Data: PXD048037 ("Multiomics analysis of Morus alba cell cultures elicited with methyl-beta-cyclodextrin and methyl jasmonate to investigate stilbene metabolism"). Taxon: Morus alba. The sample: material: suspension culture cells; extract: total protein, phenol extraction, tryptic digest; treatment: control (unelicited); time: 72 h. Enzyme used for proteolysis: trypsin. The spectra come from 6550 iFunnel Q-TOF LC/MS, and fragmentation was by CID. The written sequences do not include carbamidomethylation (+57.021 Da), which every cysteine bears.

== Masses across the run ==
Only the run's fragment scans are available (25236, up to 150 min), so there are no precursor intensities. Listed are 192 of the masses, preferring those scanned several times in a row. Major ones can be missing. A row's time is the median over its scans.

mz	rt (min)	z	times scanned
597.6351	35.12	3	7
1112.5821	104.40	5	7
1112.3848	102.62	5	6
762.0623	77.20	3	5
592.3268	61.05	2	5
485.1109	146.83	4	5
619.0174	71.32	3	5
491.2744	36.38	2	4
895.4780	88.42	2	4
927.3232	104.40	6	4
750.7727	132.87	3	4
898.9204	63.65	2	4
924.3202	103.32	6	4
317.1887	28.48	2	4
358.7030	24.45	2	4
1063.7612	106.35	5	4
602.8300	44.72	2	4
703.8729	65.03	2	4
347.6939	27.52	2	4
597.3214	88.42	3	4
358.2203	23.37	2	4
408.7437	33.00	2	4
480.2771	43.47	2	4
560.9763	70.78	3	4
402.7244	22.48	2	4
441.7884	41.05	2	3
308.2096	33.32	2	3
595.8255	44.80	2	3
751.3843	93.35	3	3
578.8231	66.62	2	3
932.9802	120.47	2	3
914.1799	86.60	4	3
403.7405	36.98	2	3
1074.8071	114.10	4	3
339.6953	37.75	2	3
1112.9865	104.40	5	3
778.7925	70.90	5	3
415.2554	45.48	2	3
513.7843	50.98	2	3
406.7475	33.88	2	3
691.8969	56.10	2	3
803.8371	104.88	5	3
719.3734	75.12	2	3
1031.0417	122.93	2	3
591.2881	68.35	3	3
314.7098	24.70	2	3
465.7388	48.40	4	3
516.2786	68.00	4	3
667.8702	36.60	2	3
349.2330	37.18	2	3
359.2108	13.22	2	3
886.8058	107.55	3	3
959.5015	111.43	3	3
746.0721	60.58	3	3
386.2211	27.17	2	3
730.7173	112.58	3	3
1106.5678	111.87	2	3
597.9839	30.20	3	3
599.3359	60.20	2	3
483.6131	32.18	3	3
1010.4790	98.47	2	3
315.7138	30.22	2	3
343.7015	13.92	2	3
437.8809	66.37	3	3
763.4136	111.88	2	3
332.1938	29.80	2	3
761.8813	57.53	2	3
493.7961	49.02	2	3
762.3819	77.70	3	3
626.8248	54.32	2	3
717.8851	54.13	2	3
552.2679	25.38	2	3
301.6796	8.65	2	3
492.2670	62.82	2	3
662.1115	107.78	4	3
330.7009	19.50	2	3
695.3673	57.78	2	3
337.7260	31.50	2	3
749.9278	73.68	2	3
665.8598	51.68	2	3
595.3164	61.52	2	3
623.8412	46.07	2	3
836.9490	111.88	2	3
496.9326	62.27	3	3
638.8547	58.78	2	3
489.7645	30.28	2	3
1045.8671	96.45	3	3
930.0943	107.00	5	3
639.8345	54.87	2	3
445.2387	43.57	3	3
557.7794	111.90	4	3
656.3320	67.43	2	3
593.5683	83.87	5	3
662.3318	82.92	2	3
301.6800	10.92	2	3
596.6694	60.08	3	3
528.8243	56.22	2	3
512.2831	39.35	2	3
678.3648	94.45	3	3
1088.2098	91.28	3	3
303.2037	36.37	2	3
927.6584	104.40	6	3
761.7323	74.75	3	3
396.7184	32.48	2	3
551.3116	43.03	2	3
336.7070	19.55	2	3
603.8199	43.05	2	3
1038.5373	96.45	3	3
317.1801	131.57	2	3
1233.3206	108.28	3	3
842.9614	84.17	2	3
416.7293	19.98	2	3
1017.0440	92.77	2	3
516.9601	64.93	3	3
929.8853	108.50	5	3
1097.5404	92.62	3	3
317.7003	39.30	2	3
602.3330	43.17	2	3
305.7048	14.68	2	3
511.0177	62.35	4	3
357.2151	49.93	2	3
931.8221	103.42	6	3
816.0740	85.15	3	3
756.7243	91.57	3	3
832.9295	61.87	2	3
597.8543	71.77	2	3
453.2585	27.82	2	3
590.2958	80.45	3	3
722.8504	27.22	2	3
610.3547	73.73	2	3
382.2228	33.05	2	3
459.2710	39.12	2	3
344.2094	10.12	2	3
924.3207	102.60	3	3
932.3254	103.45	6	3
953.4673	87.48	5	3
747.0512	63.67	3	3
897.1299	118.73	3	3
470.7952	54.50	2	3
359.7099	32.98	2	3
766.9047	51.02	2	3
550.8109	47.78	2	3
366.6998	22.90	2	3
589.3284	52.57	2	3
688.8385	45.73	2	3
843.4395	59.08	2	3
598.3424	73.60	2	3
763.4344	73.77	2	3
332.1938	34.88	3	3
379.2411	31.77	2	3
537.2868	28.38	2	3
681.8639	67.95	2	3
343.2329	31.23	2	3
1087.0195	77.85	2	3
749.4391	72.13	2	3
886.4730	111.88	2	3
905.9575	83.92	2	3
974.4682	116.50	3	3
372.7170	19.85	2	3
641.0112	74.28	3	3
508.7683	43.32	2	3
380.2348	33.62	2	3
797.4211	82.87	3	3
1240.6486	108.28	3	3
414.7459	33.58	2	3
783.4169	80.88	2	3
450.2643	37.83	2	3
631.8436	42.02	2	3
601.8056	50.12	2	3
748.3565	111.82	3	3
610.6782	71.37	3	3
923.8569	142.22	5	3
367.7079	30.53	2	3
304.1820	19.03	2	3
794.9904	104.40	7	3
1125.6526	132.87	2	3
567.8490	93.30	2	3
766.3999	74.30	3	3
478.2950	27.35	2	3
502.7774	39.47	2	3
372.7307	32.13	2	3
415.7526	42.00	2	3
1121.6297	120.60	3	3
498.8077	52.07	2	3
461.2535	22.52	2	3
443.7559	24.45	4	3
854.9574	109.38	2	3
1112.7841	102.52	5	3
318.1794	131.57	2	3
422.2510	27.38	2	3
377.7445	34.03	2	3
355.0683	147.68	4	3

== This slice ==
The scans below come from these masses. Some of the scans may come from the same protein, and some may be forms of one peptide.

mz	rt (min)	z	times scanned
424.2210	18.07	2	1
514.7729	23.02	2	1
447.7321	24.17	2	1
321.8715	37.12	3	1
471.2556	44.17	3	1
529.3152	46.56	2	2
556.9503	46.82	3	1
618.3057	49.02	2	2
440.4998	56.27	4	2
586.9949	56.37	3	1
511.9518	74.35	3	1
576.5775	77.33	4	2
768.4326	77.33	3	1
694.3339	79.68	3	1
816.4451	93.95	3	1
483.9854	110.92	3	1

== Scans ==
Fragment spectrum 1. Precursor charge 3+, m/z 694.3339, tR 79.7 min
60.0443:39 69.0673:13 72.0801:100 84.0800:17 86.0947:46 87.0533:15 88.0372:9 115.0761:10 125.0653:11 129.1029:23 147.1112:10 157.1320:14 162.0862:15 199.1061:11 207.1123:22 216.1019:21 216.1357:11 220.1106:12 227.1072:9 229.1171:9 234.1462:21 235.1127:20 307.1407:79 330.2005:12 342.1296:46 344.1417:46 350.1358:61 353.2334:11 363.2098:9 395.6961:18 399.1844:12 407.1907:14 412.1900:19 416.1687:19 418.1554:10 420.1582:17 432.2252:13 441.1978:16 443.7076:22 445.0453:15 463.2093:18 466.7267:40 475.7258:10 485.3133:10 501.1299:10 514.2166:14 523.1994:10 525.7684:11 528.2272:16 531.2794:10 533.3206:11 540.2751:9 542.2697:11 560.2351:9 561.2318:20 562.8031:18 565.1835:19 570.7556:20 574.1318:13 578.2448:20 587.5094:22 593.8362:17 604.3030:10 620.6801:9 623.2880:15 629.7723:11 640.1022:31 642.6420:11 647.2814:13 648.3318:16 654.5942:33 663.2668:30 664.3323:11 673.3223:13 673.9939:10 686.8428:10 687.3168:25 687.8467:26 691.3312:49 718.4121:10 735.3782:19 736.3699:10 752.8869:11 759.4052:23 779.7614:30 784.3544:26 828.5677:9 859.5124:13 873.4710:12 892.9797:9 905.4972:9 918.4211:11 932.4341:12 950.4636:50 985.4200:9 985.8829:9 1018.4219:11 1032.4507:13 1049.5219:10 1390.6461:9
Labelled peaks:
  147.1112 y1 +K
  307.1407 y2 +C
  533.3206 y4 +LI
  648.3318 y5 +D
  735.3782 y6 +S
  432.2252 y7++ +Q
  950.4636 y8 +S
  475.7258 y8++
  1049.5219 y9 +V
  1390.6461 y12 +PED
  350.1358 b3 +SFD
  578.2448 b5 +LD
  691.3312 b6 +L
  1032.4507 b9 +PED
  129.1029 y1-H2O
  932.4341 y8-H2O
  466.7267 y8-H2O++
  687.3168 y12-NH3++
  560.2351 b5-H2O
  673.3223 b6-H2O
  60.0443 a1
  207.1123 a2
  342.1296 int(PED)
  344.1417 int(DLD)
  418.1554 int(SQSD)
  441.1978 int(PEDV)
  528.2272 int(PEDVS)
  72.0801 Imm-V
  84.0800 Imm-K-NH3
  86.0947 Imm-L/I
First choice: SFDLDLPEDVSQSDLICK
How sure: confident, 99%

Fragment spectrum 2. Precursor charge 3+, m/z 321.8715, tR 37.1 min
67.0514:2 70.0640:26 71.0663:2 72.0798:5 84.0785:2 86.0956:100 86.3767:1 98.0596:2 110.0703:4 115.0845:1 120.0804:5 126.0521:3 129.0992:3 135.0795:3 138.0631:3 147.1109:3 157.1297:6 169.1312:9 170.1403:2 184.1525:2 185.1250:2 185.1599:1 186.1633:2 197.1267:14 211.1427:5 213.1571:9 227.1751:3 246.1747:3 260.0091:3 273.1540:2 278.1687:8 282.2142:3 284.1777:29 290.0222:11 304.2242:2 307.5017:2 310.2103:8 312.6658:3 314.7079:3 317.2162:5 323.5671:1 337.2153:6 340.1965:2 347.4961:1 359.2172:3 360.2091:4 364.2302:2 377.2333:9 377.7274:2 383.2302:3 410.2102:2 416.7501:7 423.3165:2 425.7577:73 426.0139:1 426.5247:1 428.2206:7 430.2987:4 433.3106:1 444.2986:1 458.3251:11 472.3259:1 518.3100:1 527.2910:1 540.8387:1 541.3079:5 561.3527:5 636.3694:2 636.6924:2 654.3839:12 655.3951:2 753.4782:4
Labelled peaks:
  147.1109 y1 +K
  428.2206 y4 +HSG
  541.3079 y5 +L
  654.3839 y6 +L
  377.2333 y7++ +V
  425.7577 y8++ +P
  211.1427 b2 +IP
  310.2103 b3 +V
  337.2153 b6++ +LLH
  273.1540 y3-H2O
  410.2102 y4-H2O
  636.3694 y6-H2O
  416.7501 y8-H2O++
  282.2142 a3
  169.1312 int(PV-CO)
  197.1267 int(PV)
  213.1571 int(VL)
  227.1751 int(LL)
  364.2302 int(LLH)
  70.0640 Imm-P
  72.0798 Imm-V
  86.0956 Imm-L/I
  110.0703 Imm-H
  71.0663 Imm-P M+1
First choice: IPVLLHSGK
How sure: confident, 99%

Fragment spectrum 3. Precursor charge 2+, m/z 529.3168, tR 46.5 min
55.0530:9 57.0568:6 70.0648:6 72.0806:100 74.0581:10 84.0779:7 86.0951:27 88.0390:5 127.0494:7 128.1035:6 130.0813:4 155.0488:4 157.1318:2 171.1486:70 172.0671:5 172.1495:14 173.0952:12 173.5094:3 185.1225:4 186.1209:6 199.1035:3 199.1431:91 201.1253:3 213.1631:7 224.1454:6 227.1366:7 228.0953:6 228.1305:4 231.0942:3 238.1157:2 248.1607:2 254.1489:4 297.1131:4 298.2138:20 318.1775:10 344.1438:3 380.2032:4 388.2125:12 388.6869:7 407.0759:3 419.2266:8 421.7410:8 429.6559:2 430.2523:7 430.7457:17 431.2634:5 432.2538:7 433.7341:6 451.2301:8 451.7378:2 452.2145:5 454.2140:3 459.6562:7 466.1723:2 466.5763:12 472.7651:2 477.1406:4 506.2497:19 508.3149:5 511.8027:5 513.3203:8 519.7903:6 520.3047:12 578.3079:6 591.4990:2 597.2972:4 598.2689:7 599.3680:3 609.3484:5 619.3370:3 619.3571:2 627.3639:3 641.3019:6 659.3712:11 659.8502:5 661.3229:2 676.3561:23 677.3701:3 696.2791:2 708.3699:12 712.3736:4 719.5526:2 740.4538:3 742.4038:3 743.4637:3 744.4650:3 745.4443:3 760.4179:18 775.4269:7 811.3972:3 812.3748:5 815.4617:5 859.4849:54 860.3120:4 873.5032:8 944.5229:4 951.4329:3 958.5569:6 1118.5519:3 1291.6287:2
Labelled peaks:
  318.1775 y4
  431.2634 y5 +L
  659.3712 y7 +EV
  760.4179 y8 +T
  859.4849 y9 +V
  430.2523 y9++
  958.5569 y10 +V
  199.1431 b2 +VV
  298.2138 b3 +V
  627.3639 b6 +TEV
  740.4538 b7 +L
  742.4038 y8-H2O
  421.7410 y9-NH3++
  171.1486 a2
  520.3047 precursor-H2O++
  72.0806 Imm-V
  86.0951 Imm-L/I
First choice: VVVTEVLGGGK
How sure: confident, 99%
Likely also present: GNPTVEVDVGLSNGTK, 3+, precursor 529.60. Ions: y2 248.1607, y4 419.2266, y6 619.3370, y8 775.4269, b8 812.3748

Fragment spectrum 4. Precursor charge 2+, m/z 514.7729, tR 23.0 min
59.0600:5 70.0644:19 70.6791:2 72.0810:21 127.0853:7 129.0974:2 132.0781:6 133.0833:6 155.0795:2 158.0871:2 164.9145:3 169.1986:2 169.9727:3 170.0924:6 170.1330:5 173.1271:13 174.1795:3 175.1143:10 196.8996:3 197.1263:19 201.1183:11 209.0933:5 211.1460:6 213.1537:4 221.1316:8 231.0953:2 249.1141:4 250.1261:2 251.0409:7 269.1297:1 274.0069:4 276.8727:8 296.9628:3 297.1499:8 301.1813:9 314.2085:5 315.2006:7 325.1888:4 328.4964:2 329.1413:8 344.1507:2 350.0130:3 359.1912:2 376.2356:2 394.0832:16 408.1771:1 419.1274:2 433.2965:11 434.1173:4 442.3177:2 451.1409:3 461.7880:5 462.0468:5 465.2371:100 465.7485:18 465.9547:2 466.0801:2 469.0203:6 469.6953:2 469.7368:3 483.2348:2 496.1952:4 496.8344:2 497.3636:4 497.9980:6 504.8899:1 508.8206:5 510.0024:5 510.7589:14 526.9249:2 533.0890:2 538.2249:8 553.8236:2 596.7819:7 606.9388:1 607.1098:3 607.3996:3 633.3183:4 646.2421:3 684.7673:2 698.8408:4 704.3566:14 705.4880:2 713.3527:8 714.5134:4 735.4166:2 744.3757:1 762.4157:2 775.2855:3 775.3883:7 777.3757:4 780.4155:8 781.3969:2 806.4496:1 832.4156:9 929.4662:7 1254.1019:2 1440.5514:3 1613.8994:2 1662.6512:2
Labelled peaks:
  633.3183 y5
  704.3566 y6 +A
  775.3883 y7 +A
  832.4156 y8 +G
  929.4662 y9 +P
  465.2371 y9++
  197.1263 b2 +VP
  325.1888 b4 +GA
  70.0644 Imm-P
  72.0810 Imm-V
First choice: VPGAAEESIR
How sure: confident, 99%

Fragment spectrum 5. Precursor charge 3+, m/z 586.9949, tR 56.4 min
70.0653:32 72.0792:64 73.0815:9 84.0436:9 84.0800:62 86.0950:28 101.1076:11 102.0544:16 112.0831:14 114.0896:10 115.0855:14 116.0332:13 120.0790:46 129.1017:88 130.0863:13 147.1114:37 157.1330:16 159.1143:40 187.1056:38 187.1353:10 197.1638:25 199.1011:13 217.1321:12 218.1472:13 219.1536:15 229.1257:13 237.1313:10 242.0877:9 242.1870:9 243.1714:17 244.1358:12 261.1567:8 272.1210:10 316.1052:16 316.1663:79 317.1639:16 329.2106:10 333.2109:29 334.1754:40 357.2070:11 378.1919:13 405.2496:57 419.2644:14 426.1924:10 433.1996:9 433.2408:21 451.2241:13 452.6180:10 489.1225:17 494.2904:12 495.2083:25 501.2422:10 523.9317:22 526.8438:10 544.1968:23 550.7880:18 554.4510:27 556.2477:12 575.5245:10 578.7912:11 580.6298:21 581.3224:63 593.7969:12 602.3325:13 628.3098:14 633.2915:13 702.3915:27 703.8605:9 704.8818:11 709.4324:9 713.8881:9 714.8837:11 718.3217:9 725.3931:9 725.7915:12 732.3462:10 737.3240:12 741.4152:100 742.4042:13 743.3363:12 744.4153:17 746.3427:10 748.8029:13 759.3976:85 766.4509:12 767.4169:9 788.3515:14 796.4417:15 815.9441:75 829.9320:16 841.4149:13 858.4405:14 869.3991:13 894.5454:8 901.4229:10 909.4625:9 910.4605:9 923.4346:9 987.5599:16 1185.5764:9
Labelled peaks:
  147.1114 y1 +K
  333.2109 y3 +SV
  759.3976 y14++
  815.9441 y15++ +I
  242.1870 b2 +KI
  357.2070 b3 +D
  713.8881 b13++
  129.1017 y1-H2O
  130.0863 y1-NH3
  704.8818 b13-H2O++
  101.1076 a1
  329.2106 a3
  581.3224 precursor-NH3+++
  70.0653 Imm-P
  72.0792 Imm-V
  84.0436 Imm-E-H2O
  84.0800 Imm-K-NH3
  86.0950 Imm-L/I
  102.0544 Imm-E
  120.0790 Imm-F
  73.0815 Imm-V M+1
First choice: KIDAARPIGEVFESVK
How sure: fairly confident, 85%

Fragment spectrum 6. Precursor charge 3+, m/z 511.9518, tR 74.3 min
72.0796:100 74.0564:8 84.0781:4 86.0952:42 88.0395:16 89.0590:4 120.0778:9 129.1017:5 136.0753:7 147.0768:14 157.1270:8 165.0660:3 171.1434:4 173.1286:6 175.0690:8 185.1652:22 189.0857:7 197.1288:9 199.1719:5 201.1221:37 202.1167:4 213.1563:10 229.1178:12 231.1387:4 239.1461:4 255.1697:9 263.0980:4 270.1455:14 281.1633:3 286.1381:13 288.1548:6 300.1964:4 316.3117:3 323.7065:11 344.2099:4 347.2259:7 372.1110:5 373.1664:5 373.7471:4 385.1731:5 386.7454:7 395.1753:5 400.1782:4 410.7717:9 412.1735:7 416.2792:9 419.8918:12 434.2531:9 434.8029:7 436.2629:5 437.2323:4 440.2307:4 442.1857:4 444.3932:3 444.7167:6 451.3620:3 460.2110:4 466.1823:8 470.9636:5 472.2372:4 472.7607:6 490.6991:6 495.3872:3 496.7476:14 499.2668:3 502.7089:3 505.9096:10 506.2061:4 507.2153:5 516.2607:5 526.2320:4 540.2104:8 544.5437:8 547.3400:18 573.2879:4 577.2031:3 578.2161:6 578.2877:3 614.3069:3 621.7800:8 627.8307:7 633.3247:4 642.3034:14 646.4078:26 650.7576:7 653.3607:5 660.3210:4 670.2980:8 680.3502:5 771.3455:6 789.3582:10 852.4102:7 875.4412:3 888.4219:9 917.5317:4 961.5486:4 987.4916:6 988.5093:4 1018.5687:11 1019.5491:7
Labelled peaks:
  347.2259 y3 +VTK
  434.2531 y4 +S
  547.3400 y5 +I
  646.4078 y6 +V
  323.7065 y6++
  961.5486 y9 +DTV
  1018.5687 y10 +G
  653.3607 y13++ +SSI
  229.1178 b2 +DL
  516.2607 b5 +SSI
  573.2879 b6 +G
  789.3582 b8 +DT
  888.4219 b9 +V
  987.4916 b10 +V
  129.1017 y1-H2O
  472.7607 y9-NH3++
  670.2980 b7-H2O
  771.3455 b8-H2O
  88.0395 a1
  201.1221 a2
  288.1548 a3
  147.0768 int(SS-CO)
  175.0690 int(SS)
  185.1652 int(VI-CO)
  213.1563 int(VI)
  286.1381 int(IGD)
  373.1664 int(SIGD)
  72.0796 Imm-V
  86.0952 Imm-L/I
First choice: DLSSIGDTVVISVTK
How sure: confident, 99%

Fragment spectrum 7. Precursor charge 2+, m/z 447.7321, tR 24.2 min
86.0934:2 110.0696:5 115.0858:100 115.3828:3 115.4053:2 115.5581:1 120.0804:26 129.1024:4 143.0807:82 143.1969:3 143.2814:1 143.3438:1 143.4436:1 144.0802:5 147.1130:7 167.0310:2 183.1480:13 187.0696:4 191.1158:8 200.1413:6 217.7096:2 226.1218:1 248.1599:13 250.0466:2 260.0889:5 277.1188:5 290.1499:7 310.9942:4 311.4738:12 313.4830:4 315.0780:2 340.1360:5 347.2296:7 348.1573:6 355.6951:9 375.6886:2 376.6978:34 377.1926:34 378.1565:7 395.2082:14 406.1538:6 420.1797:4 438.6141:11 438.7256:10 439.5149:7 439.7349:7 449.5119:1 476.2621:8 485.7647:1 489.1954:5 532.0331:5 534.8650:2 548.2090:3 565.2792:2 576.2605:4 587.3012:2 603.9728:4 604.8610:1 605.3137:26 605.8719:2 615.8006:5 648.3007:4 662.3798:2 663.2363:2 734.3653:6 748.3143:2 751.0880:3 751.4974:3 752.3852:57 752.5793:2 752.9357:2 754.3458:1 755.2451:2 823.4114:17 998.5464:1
Labelled peaks:
  147.1130 y1 +K
  248.1599 y2 +T
  347.2296 y3 +V
  476.2621 y4 +E
  605.3137 y5 +E
  752.3852 y6 +F
  376.6978 y6++
  823.4114 y7 +A
  143.0807 b2 +AA
  290.1499 b3 +F
  129.1024 y1-H2O
  587.3012 y5-H2O
  734.3653 y6-H2O
  115.0858 a2
  438.7256 precursor-H2O++
  277.1188 int(FE)
  348.1573 int(AFE)
  120.0804 Imm-F
First choice: AAFEEVTK
How sure: confident, 99%

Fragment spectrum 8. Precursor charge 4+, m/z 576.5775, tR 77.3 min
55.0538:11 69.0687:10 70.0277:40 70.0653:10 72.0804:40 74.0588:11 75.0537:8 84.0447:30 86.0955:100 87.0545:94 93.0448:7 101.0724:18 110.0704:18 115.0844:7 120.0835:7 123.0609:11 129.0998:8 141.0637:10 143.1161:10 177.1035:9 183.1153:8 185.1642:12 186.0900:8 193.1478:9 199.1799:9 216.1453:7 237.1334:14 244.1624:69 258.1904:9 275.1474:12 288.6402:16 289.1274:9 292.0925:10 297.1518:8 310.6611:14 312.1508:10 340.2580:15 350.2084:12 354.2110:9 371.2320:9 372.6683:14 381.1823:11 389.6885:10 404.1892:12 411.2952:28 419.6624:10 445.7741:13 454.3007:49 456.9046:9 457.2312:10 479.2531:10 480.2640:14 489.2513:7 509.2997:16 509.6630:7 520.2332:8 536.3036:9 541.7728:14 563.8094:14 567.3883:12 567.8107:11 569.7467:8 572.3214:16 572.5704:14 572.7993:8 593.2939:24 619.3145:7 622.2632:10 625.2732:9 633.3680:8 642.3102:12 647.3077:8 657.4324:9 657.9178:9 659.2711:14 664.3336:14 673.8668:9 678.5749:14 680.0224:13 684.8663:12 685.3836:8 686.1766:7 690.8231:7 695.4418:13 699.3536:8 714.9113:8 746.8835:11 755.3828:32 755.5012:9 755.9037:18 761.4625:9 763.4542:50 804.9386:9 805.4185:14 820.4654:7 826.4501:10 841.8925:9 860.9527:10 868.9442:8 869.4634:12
Labelled peaks:
  74.0588 y1++ +K
  244.1624 y2 +P
  454.3007 y4 +PL
  567.3883 y5 +L
  695.4418 y6 +Q
  714.9113 y13++
  763.4542 y14++ +P
  509.2997 y14+++
  820.4654 y15++ +N
  237.1334 b2 +VH
  479.2531 b4 +EL
  593.2939 b5 +N
  297.1518 b5++
  664.3336 b6 +A
  389.6885 b7++ +N
  642.3102 b12++
  755.3828 b14++ +IL
  804.9386 b15++ +V
  868.9442 b16++ +Q
  129.0998 y1-H2O
  288.6402 b5-NH3++
  647.3077 b6-NH3
  381.1823 b7-NH3++
  746.8835 b14-NH3++
  572.3214 precursor-NH3++++
  312.1508 int(PDV)
  619.3145 int(PDVHGI)
  70.0653 Imm-P
  72.0804 Imm-V
  84.0447 Imm-E-H2O
  86.0955 Imm-L/I
  87.0545 Imm-N
  110.0704 Imm-H
  572.5704 precursor-NH3++++ M+1
First choice: VHELNANPDVHGILVQLPLPK
How sure: confident, 99%

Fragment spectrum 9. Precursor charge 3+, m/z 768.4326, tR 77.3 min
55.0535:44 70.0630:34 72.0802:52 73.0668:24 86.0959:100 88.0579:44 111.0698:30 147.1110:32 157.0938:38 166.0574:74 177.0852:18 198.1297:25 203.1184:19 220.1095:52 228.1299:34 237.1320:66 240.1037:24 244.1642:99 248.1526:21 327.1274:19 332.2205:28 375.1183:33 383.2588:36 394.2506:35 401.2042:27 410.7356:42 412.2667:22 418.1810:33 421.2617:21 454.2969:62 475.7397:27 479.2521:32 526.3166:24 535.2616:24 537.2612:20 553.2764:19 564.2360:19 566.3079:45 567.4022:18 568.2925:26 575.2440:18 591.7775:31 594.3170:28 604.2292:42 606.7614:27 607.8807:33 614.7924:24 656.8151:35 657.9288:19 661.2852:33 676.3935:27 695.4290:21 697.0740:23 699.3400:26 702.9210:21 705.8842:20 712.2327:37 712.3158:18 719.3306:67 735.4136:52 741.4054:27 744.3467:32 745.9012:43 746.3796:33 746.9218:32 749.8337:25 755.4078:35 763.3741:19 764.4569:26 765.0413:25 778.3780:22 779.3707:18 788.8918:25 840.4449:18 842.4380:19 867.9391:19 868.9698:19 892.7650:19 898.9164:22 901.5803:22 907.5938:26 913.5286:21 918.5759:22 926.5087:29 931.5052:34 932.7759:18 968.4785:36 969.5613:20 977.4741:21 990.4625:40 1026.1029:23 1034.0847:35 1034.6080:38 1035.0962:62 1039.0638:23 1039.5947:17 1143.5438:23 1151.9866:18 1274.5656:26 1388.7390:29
The same neutral mass as scan 8, at another charge and at about the same time. Shared peaks include that scan's b2, b4, y2, y4 and y6.
Labelled peaks:
  147.1110 y1 +K
  244.1642 y2 +P
  454.2969 y4 +PL
  695.4290 y6 +QL
  907.5938 y8 +LV
  607.8807 y11++ +HGI
  969.5613 y18++
  1034.0847 y19++ +E
  237.1320 b2 +VH
  479.2521 b4 +EL
  778.3780 b7 +NAN
  990.4625 b9 +PD
  755.4078 b14++
  868.9698 b16++ +VQ
  746.3796 b14-H2O++
  327.1274 int(NPD)
  70.0630 Imm-P
  72.0802 Imm-V
  86.0959 Imm-L/I
First choice: VHELNANPDVHGILVQLPLPK
How sure: confident, 99%

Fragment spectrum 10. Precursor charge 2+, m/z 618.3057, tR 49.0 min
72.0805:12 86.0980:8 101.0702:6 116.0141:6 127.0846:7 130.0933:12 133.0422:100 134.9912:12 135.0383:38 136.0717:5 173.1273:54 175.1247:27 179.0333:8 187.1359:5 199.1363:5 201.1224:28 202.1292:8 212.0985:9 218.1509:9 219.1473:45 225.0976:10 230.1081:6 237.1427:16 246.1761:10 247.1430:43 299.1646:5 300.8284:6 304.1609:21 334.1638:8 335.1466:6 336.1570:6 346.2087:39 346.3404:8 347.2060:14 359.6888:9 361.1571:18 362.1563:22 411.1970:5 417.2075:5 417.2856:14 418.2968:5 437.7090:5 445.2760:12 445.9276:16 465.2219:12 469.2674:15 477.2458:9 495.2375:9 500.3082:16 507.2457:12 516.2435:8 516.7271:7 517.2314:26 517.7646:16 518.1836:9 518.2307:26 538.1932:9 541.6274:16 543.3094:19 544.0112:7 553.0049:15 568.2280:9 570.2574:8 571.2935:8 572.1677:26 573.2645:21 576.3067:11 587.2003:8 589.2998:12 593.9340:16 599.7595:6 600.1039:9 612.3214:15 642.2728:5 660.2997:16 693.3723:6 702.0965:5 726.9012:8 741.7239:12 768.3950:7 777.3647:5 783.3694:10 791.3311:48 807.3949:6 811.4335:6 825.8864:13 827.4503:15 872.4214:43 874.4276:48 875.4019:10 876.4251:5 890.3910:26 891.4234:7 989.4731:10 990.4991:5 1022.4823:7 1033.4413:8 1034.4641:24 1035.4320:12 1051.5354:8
Labelled peaks:
  304.1609 y2 +ER
  516.2435 y4 +PD
  573.2645 y5 +G
  660.2997 y6 +S
  791.3311 y7 +M
  890.3910 y8 +V
  989.4731 y9 +V
  495.2375 y9++
  247.1430 b2 +FV
  346.2087 b3 +V
  445.2760 b4 +V
  642.2728 y6-H2O
  219.1473 a2
  417.2856 a4
  72.0805 Imm-V
First choice: FVVVMSGPDER
How sure: confident, 99%

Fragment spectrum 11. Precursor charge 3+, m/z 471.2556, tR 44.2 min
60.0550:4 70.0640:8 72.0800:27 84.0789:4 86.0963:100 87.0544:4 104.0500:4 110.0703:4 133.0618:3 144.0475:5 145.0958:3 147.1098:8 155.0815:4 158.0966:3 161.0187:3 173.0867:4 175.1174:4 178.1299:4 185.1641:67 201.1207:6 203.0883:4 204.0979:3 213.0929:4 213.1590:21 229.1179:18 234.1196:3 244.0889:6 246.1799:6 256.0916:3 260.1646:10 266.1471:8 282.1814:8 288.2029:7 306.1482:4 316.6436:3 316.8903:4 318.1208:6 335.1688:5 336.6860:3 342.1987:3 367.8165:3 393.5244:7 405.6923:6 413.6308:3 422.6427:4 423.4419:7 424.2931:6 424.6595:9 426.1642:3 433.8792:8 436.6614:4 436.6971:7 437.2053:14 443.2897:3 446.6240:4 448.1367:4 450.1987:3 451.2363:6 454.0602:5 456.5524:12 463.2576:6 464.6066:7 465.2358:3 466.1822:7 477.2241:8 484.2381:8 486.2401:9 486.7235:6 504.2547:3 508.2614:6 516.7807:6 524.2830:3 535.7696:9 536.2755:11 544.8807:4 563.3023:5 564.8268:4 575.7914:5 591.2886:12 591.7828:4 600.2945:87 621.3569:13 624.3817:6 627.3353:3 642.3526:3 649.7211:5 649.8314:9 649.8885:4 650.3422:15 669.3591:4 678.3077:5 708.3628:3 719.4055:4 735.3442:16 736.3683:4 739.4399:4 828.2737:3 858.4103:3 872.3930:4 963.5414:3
Labelled peaks:
  175.1174 y1 +R
  563.3023 y5
  735.3442 y7 +GD
  872.3930 y8 +H
  436.6971 y8++
  486.2401 y9++ +V
  535.7696 y10++ +V
  600.2945 y11++ +E
  649.8314 y12++ +V
  213.1590 b2 +LV
  342.1987 b3 +E
  591.2886 y11-H2O++
  591.7828 y11-NH3++
  185.1641 a2
  201.1207 int(IS)
  229.1179 int(VE)
  72.0800 Imm-V
  86.0963 Imm-L/I
  104.0500 Imm-M
  110.0703 Imm-H
  536.2755 y10++ M+1
First choice: LVEVVHGDISGMR
How sure: fairly confident, 90%

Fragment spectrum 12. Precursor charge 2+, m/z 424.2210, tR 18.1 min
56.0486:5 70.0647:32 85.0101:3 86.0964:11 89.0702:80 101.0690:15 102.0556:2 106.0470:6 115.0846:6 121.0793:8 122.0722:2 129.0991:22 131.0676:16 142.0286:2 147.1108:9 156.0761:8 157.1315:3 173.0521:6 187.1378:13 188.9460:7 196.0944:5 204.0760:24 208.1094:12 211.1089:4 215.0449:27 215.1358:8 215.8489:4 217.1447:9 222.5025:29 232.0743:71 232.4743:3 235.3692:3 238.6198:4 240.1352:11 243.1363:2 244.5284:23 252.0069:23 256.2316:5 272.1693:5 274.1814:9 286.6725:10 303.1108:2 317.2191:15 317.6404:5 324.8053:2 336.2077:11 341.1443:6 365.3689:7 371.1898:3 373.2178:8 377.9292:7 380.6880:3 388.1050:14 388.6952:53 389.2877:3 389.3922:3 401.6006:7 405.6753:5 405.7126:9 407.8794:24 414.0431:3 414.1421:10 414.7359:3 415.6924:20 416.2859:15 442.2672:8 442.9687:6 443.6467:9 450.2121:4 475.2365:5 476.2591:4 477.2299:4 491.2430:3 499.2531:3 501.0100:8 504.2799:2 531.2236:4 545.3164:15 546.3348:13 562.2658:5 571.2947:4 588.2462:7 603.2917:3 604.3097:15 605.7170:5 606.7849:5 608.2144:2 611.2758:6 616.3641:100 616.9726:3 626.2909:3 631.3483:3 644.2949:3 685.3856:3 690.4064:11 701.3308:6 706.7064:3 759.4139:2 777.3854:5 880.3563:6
Labelled peaks:
  147.1108 y1 +K
  317.2191 y3 +GI
  416.2859 y4 +V
  616.3641 y6 +AE
  388.6952 y7++ +C
  232.0743 b2 +AC
  303.1108 b3 +A
  531.2236 b5 +EV
  588.2462 b6 +G
  701.3308 b7 +I
  414.1421 b4-H2O
  86.0964 Imm-L/I
  102.0556 Imm-E
First choice: ACAEVGIK
How sure: confident, 99%

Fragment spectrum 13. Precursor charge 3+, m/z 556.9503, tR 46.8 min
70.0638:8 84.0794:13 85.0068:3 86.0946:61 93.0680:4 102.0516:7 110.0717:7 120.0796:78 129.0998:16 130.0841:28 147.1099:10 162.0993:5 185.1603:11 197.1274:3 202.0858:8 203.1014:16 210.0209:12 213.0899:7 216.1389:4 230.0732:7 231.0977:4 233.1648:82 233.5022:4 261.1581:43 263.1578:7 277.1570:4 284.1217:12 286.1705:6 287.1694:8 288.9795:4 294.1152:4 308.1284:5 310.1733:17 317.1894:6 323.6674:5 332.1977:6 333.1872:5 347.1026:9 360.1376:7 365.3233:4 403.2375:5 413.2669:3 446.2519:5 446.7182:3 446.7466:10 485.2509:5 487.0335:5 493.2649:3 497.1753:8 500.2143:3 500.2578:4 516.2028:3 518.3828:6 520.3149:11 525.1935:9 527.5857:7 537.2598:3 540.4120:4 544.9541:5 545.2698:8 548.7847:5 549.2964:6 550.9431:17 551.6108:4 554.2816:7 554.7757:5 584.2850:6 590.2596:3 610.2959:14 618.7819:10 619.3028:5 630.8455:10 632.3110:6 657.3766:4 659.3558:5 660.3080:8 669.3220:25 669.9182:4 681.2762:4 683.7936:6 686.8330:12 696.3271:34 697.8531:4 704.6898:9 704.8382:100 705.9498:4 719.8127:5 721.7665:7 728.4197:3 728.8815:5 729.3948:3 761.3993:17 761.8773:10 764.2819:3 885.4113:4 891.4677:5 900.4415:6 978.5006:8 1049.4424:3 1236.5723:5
Labelled peaks:
  147.1099 y1 +K
  310.1733 y2 +Y
  520.3149 y4 +PI
  657.3766 y5 +H
  728.4197 y6 +A
  891.4677 y7 +Y
  978.5006 y8 +S
  554.2816 y9++ +E
  1236.5723 y10 +E
  669.3220 y11++ +T
  704.8382 y12++ +A
  261.1581 b2 +FL
  332.1977 b3 +A
  761.8773 b13++
  130.0841 y1-NH3
  545.2698 y9-H2O++
  610.2959 y10-NH3++
  660.3080 y11-H2O++
  696.3271 y12-NH3++
  233.1648 a2
  550.9431 precursor-H2O+++
  203.1014 int(TE-CO)
  231.0977 int(TE)
  360.1376 int(TEE)
  70.0638 Imm-P
  84.0794 Imm-K-NH3
  86.0946 Imm-L/I
  110.0717 Imm-H
  120.0796 Imm-F
First choice: FLATEESYAHPIYK
How sure: confident, 99%

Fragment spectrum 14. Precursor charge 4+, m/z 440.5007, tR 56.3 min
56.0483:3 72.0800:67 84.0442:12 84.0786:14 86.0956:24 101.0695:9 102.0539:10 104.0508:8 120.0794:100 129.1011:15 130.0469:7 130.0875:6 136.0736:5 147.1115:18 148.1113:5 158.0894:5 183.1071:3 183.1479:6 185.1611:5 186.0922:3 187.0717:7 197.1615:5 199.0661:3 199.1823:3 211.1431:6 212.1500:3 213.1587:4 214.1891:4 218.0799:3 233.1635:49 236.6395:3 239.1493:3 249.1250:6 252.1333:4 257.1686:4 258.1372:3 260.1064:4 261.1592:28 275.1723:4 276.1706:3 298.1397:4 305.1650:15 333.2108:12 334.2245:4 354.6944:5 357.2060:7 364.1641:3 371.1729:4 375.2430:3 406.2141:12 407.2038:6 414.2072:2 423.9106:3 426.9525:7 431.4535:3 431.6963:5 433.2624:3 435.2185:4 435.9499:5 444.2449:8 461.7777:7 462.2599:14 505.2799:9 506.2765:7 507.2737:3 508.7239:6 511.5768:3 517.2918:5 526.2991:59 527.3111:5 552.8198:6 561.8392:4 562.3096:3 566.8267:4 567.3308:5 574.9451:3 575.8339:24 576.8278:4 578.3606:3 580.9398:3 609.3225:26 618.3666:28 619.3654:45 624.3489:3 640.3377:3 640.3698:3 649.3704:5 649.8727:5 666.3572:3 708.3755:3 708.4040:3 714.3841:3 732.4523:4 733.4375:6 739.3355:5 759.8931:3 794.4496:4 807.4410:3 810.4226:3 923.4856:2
Labelled peaks:
  147.1115 y1 +K
  333.2108 y3 +SV
  462.2599 y4 +E
  609.3225 y5 +F
  305.1650 y5++
  708.4040 y6 +V
  354.6944 y6++
  666.3572 y12++
  433.2624 b8++
  461.7777 b9++ +G
  526.2991 b10++ +E
  575.8339 b11++ +V
  649.3704 b12++ +F
  505.2799 b14+++ +ES
  129.1011 y1-H2O
  130.0875 y1-NH3
  444.2449 y4-H2O
  807.4410 y15-NH3++
  517.2918 b10-H2O++
  566.8267 b11-H2O++
  640.3698 b12-H2O++
  214.1891 a2
  183.1479 int(PI-CO)
  187.0717 int(DA)
  211.1431 int(PI)
  414.2072 int(DAAR)
  72.0800 Imm-V
  84.0442 Imm-E-H2O
  86.0956 Imm-L/I
  102.0539 Imm-E
  120.0794 Imm-F
  567.3308 b11-H2O++ M+1
  649.8727 b12++ M+1
First choice: KIDAARPIGEVFESVK
How sure: confident, 99%

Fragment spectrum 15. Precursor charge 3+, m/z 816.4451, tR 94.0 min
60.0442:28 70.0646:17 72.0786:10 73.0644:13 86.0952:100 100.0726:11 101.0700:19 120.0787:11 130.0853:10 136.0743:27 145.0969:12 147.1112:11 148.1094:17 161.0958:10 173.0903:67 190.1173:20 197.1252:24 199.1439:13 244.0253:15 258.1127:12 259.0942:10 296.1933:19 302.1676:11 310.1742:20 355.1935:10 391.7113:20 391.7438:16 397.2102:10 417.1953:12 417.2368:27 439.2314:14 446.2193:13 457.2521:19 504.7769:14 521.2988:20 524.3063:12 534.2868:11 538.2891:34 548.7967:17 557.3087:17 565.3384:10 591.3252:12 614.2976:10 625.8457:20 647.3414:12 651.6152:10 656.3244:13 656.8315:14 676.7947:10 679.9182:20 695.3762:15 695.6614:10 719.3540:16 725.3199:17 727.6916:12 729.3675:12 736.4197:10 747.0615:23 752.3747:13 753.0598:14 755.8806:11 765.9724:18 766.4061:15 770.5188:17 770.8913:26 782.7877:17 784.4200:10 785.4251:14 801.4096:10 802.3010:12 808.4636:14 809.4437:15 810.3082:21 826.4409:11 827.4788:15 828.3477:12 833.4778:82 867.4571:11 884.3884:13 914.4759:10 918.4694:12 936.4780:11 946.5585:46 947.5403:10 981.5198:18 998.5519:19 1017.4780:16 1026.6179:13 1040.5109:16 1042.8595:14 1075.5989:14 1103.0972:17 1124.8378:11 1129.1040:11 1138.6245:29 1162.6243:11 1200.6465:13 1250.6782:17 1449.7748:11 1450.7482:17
Labelled peaks:
  147.1112 y1 +K
  310.1742 y2 +Y
  538.2891 y4 +VE
  736.4197 y6 +VV
  833.4778 y7 +P
  417.2368 y7++
  946.5585 y8 +L
  1075.5989 y9 +E
  1162.6243 y10 +S
  1449.7748 y13 +SLS
  173.0903 b2 +AT
  784.4200 b8
  998.5519 b10 +TI
  130.0853 y1-NH3
  1129.1040 y21-H2O++
  766.4061 b8-H2O
  867.4571 b9-H2O
  981.5198 b10-NH3
  145.0969 a2
  296.1933 int(PVV)
  302.1676 int(TVT)
  417.1953 int(LSSE)
  524.3063 int(PVVVE)
  60.0442 Imm-S
  70.0646 Imm-P
  72.0786 Imm-V
  86.0952 Imm-L/I
  136.0743 Imm-Y
First choice: ATPLSNTVTISLSSELPVVVEYK
How sure: confident, 99%

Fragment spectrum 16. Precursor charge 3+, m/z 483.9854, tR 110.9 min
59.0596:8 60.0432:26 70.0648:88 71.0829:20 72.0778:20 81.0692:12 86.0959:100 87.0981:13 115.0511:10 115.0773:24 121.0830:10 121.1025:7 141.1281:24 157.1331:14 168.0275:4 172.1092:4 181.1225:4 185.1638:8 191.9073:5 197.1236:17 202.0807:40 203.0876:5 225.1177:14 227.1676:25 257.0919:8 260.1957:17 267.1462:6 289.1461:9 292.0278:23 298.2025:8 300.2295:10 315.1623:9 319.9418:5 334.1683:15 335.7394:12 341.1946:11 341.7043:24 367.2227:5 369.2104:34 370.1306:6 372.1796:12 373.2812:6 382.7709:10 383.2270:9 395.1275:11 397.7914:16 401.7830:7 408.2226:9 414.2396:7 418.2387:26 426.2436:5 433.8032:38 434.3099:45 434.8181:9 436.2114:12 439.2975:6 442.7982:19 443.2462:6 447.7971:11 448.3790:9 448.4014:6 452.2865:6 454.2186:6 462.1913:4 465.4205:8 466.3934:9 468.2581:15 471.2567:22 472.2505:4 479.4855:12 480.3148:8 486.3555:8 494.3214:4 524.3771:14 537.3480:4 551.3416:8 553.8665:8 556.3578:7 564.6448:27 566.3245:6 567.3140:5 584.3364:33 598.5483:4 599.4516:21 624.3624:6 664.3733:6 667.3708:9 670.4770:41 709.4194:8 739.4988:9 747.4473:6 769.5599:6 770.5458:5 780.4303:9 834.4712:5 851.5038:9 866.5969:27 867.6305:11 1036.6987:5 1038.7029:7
Labelled peaks:
  260.1957 y2 +LK
  373.2812 y3 +L
  486.3555 y4 +L
  599.4516 y5 +L
  300.2295 y5++
  670.4770 y6 +A
  335.7394 y6++
  769.5599 y7 +V
  866.5969 y8 +P
  433.8032 y8++
  1036.6987 y10 +GL
  202.0807 b2 +SN
  315.1623 b3 +I
  414.2396 b4 +V
  471.2567 b5 +G
  584.3364 b6 +L
  851.5038 b9 +PVA
  454.2186 b5-NH3
  566.3245 b6-H2O
  567.3140 b6-NH3
  664.3733 b7-NH3
  834.4712 b9-NH3
  60.0432 a1
  70.0648 Imm-P
  72.0778 Imm-V
  86.0959 Imm-L/I
  87.0981 Imm-L/I M+1
First choice: SNIVGLPVALLLLK
How sure: confident, 99%

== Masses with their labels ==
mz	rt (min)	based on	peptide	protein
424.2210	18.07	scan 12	ACAEVGIK	Bifunctional protein FolD (W9R8B6)
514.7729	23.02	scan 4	VPGAAEESIR	Ribonuclease (W9RKR0)
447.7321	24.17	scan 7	AAFEEVTK	UMP-CMP kinase (W9RFW9)
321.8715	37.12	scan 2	IPVLLHSGK	Glutathione S-transferase (W9RBX4)
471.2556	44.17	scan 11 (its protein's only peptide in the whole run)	LVEVVHGDISGMR	Protein ELC (W9RB65) (rests on one peptide)
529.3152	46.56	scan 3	VVVTEVLGGGK	Ribonuclease (W9RKR0)
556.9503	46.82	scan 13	FLATEESYAHPIYK	Putative nitronate monooxygenase (W9SAP4)
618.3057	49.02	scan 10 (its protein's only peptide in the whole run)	FVVVMSGPDER	EH domain-containing protein 1 (W9RP66) (rests on one peptide)
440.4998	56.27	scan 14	KIDAARPIGEVFESVK	UMP-CMP kinase (W9RFW9)
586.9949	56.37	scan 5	KIDAARPIGEVFESVK	UMP-CMP kinase (W9RFW9)
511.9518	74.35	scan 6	DLSSIGDTVVISVTK	DNA sliding clamp PCNA (W9RPL7)
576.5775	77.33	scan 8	VHELNANPDVHGILVQLPLPK	Bifunctional protein FolD (W9R8B6)
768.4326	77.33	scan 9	VHELNANPDVHGILVQLPLPK	Bifunctional protein FolD (W9R8B6)
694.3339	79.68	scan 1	SFDLDLPEDVSQSDLICK	Bifunctional protein FolD (W9R8B6)
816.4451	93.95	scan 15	ATPLSNTVTISLSSELPVVVEYK	DNA sliding clamp PCNA (W9RPL7)
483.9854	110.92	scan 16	SNIVGLPVALLLLK	Bifunctional protein FolD (W9R8B6)

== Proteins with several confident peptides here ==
- Scans 1, 8, 9, 12 and 16: 4 peptides of Bifunctional protein FolD (L484_009083, W9R8B6, Morus notabilis). These scans cover residues 65-111 and 141-154 of its 264 residues.
- Scans 3 and 4: 2 peptides of Ribonuclease (L484_011603, W9RKR0, Morus notabilis). These scans cover residues 155-164 and 734-744 of its 986 residues.
- Scans 5, 7 and 14: 2 peptides of UMP-CMP kinase (L484_023892, W9RFW9, Morus notabilis). These scans cover residues 114-121 and 182-197 of its 234 residues.
- Scans 6 and 15: 2 peptides of DNA sliding clamp PCNA (L484_022083, W9RPL7, Morus notabilis). These scans cover residues 150-164 and 218-240 of its 263 residues.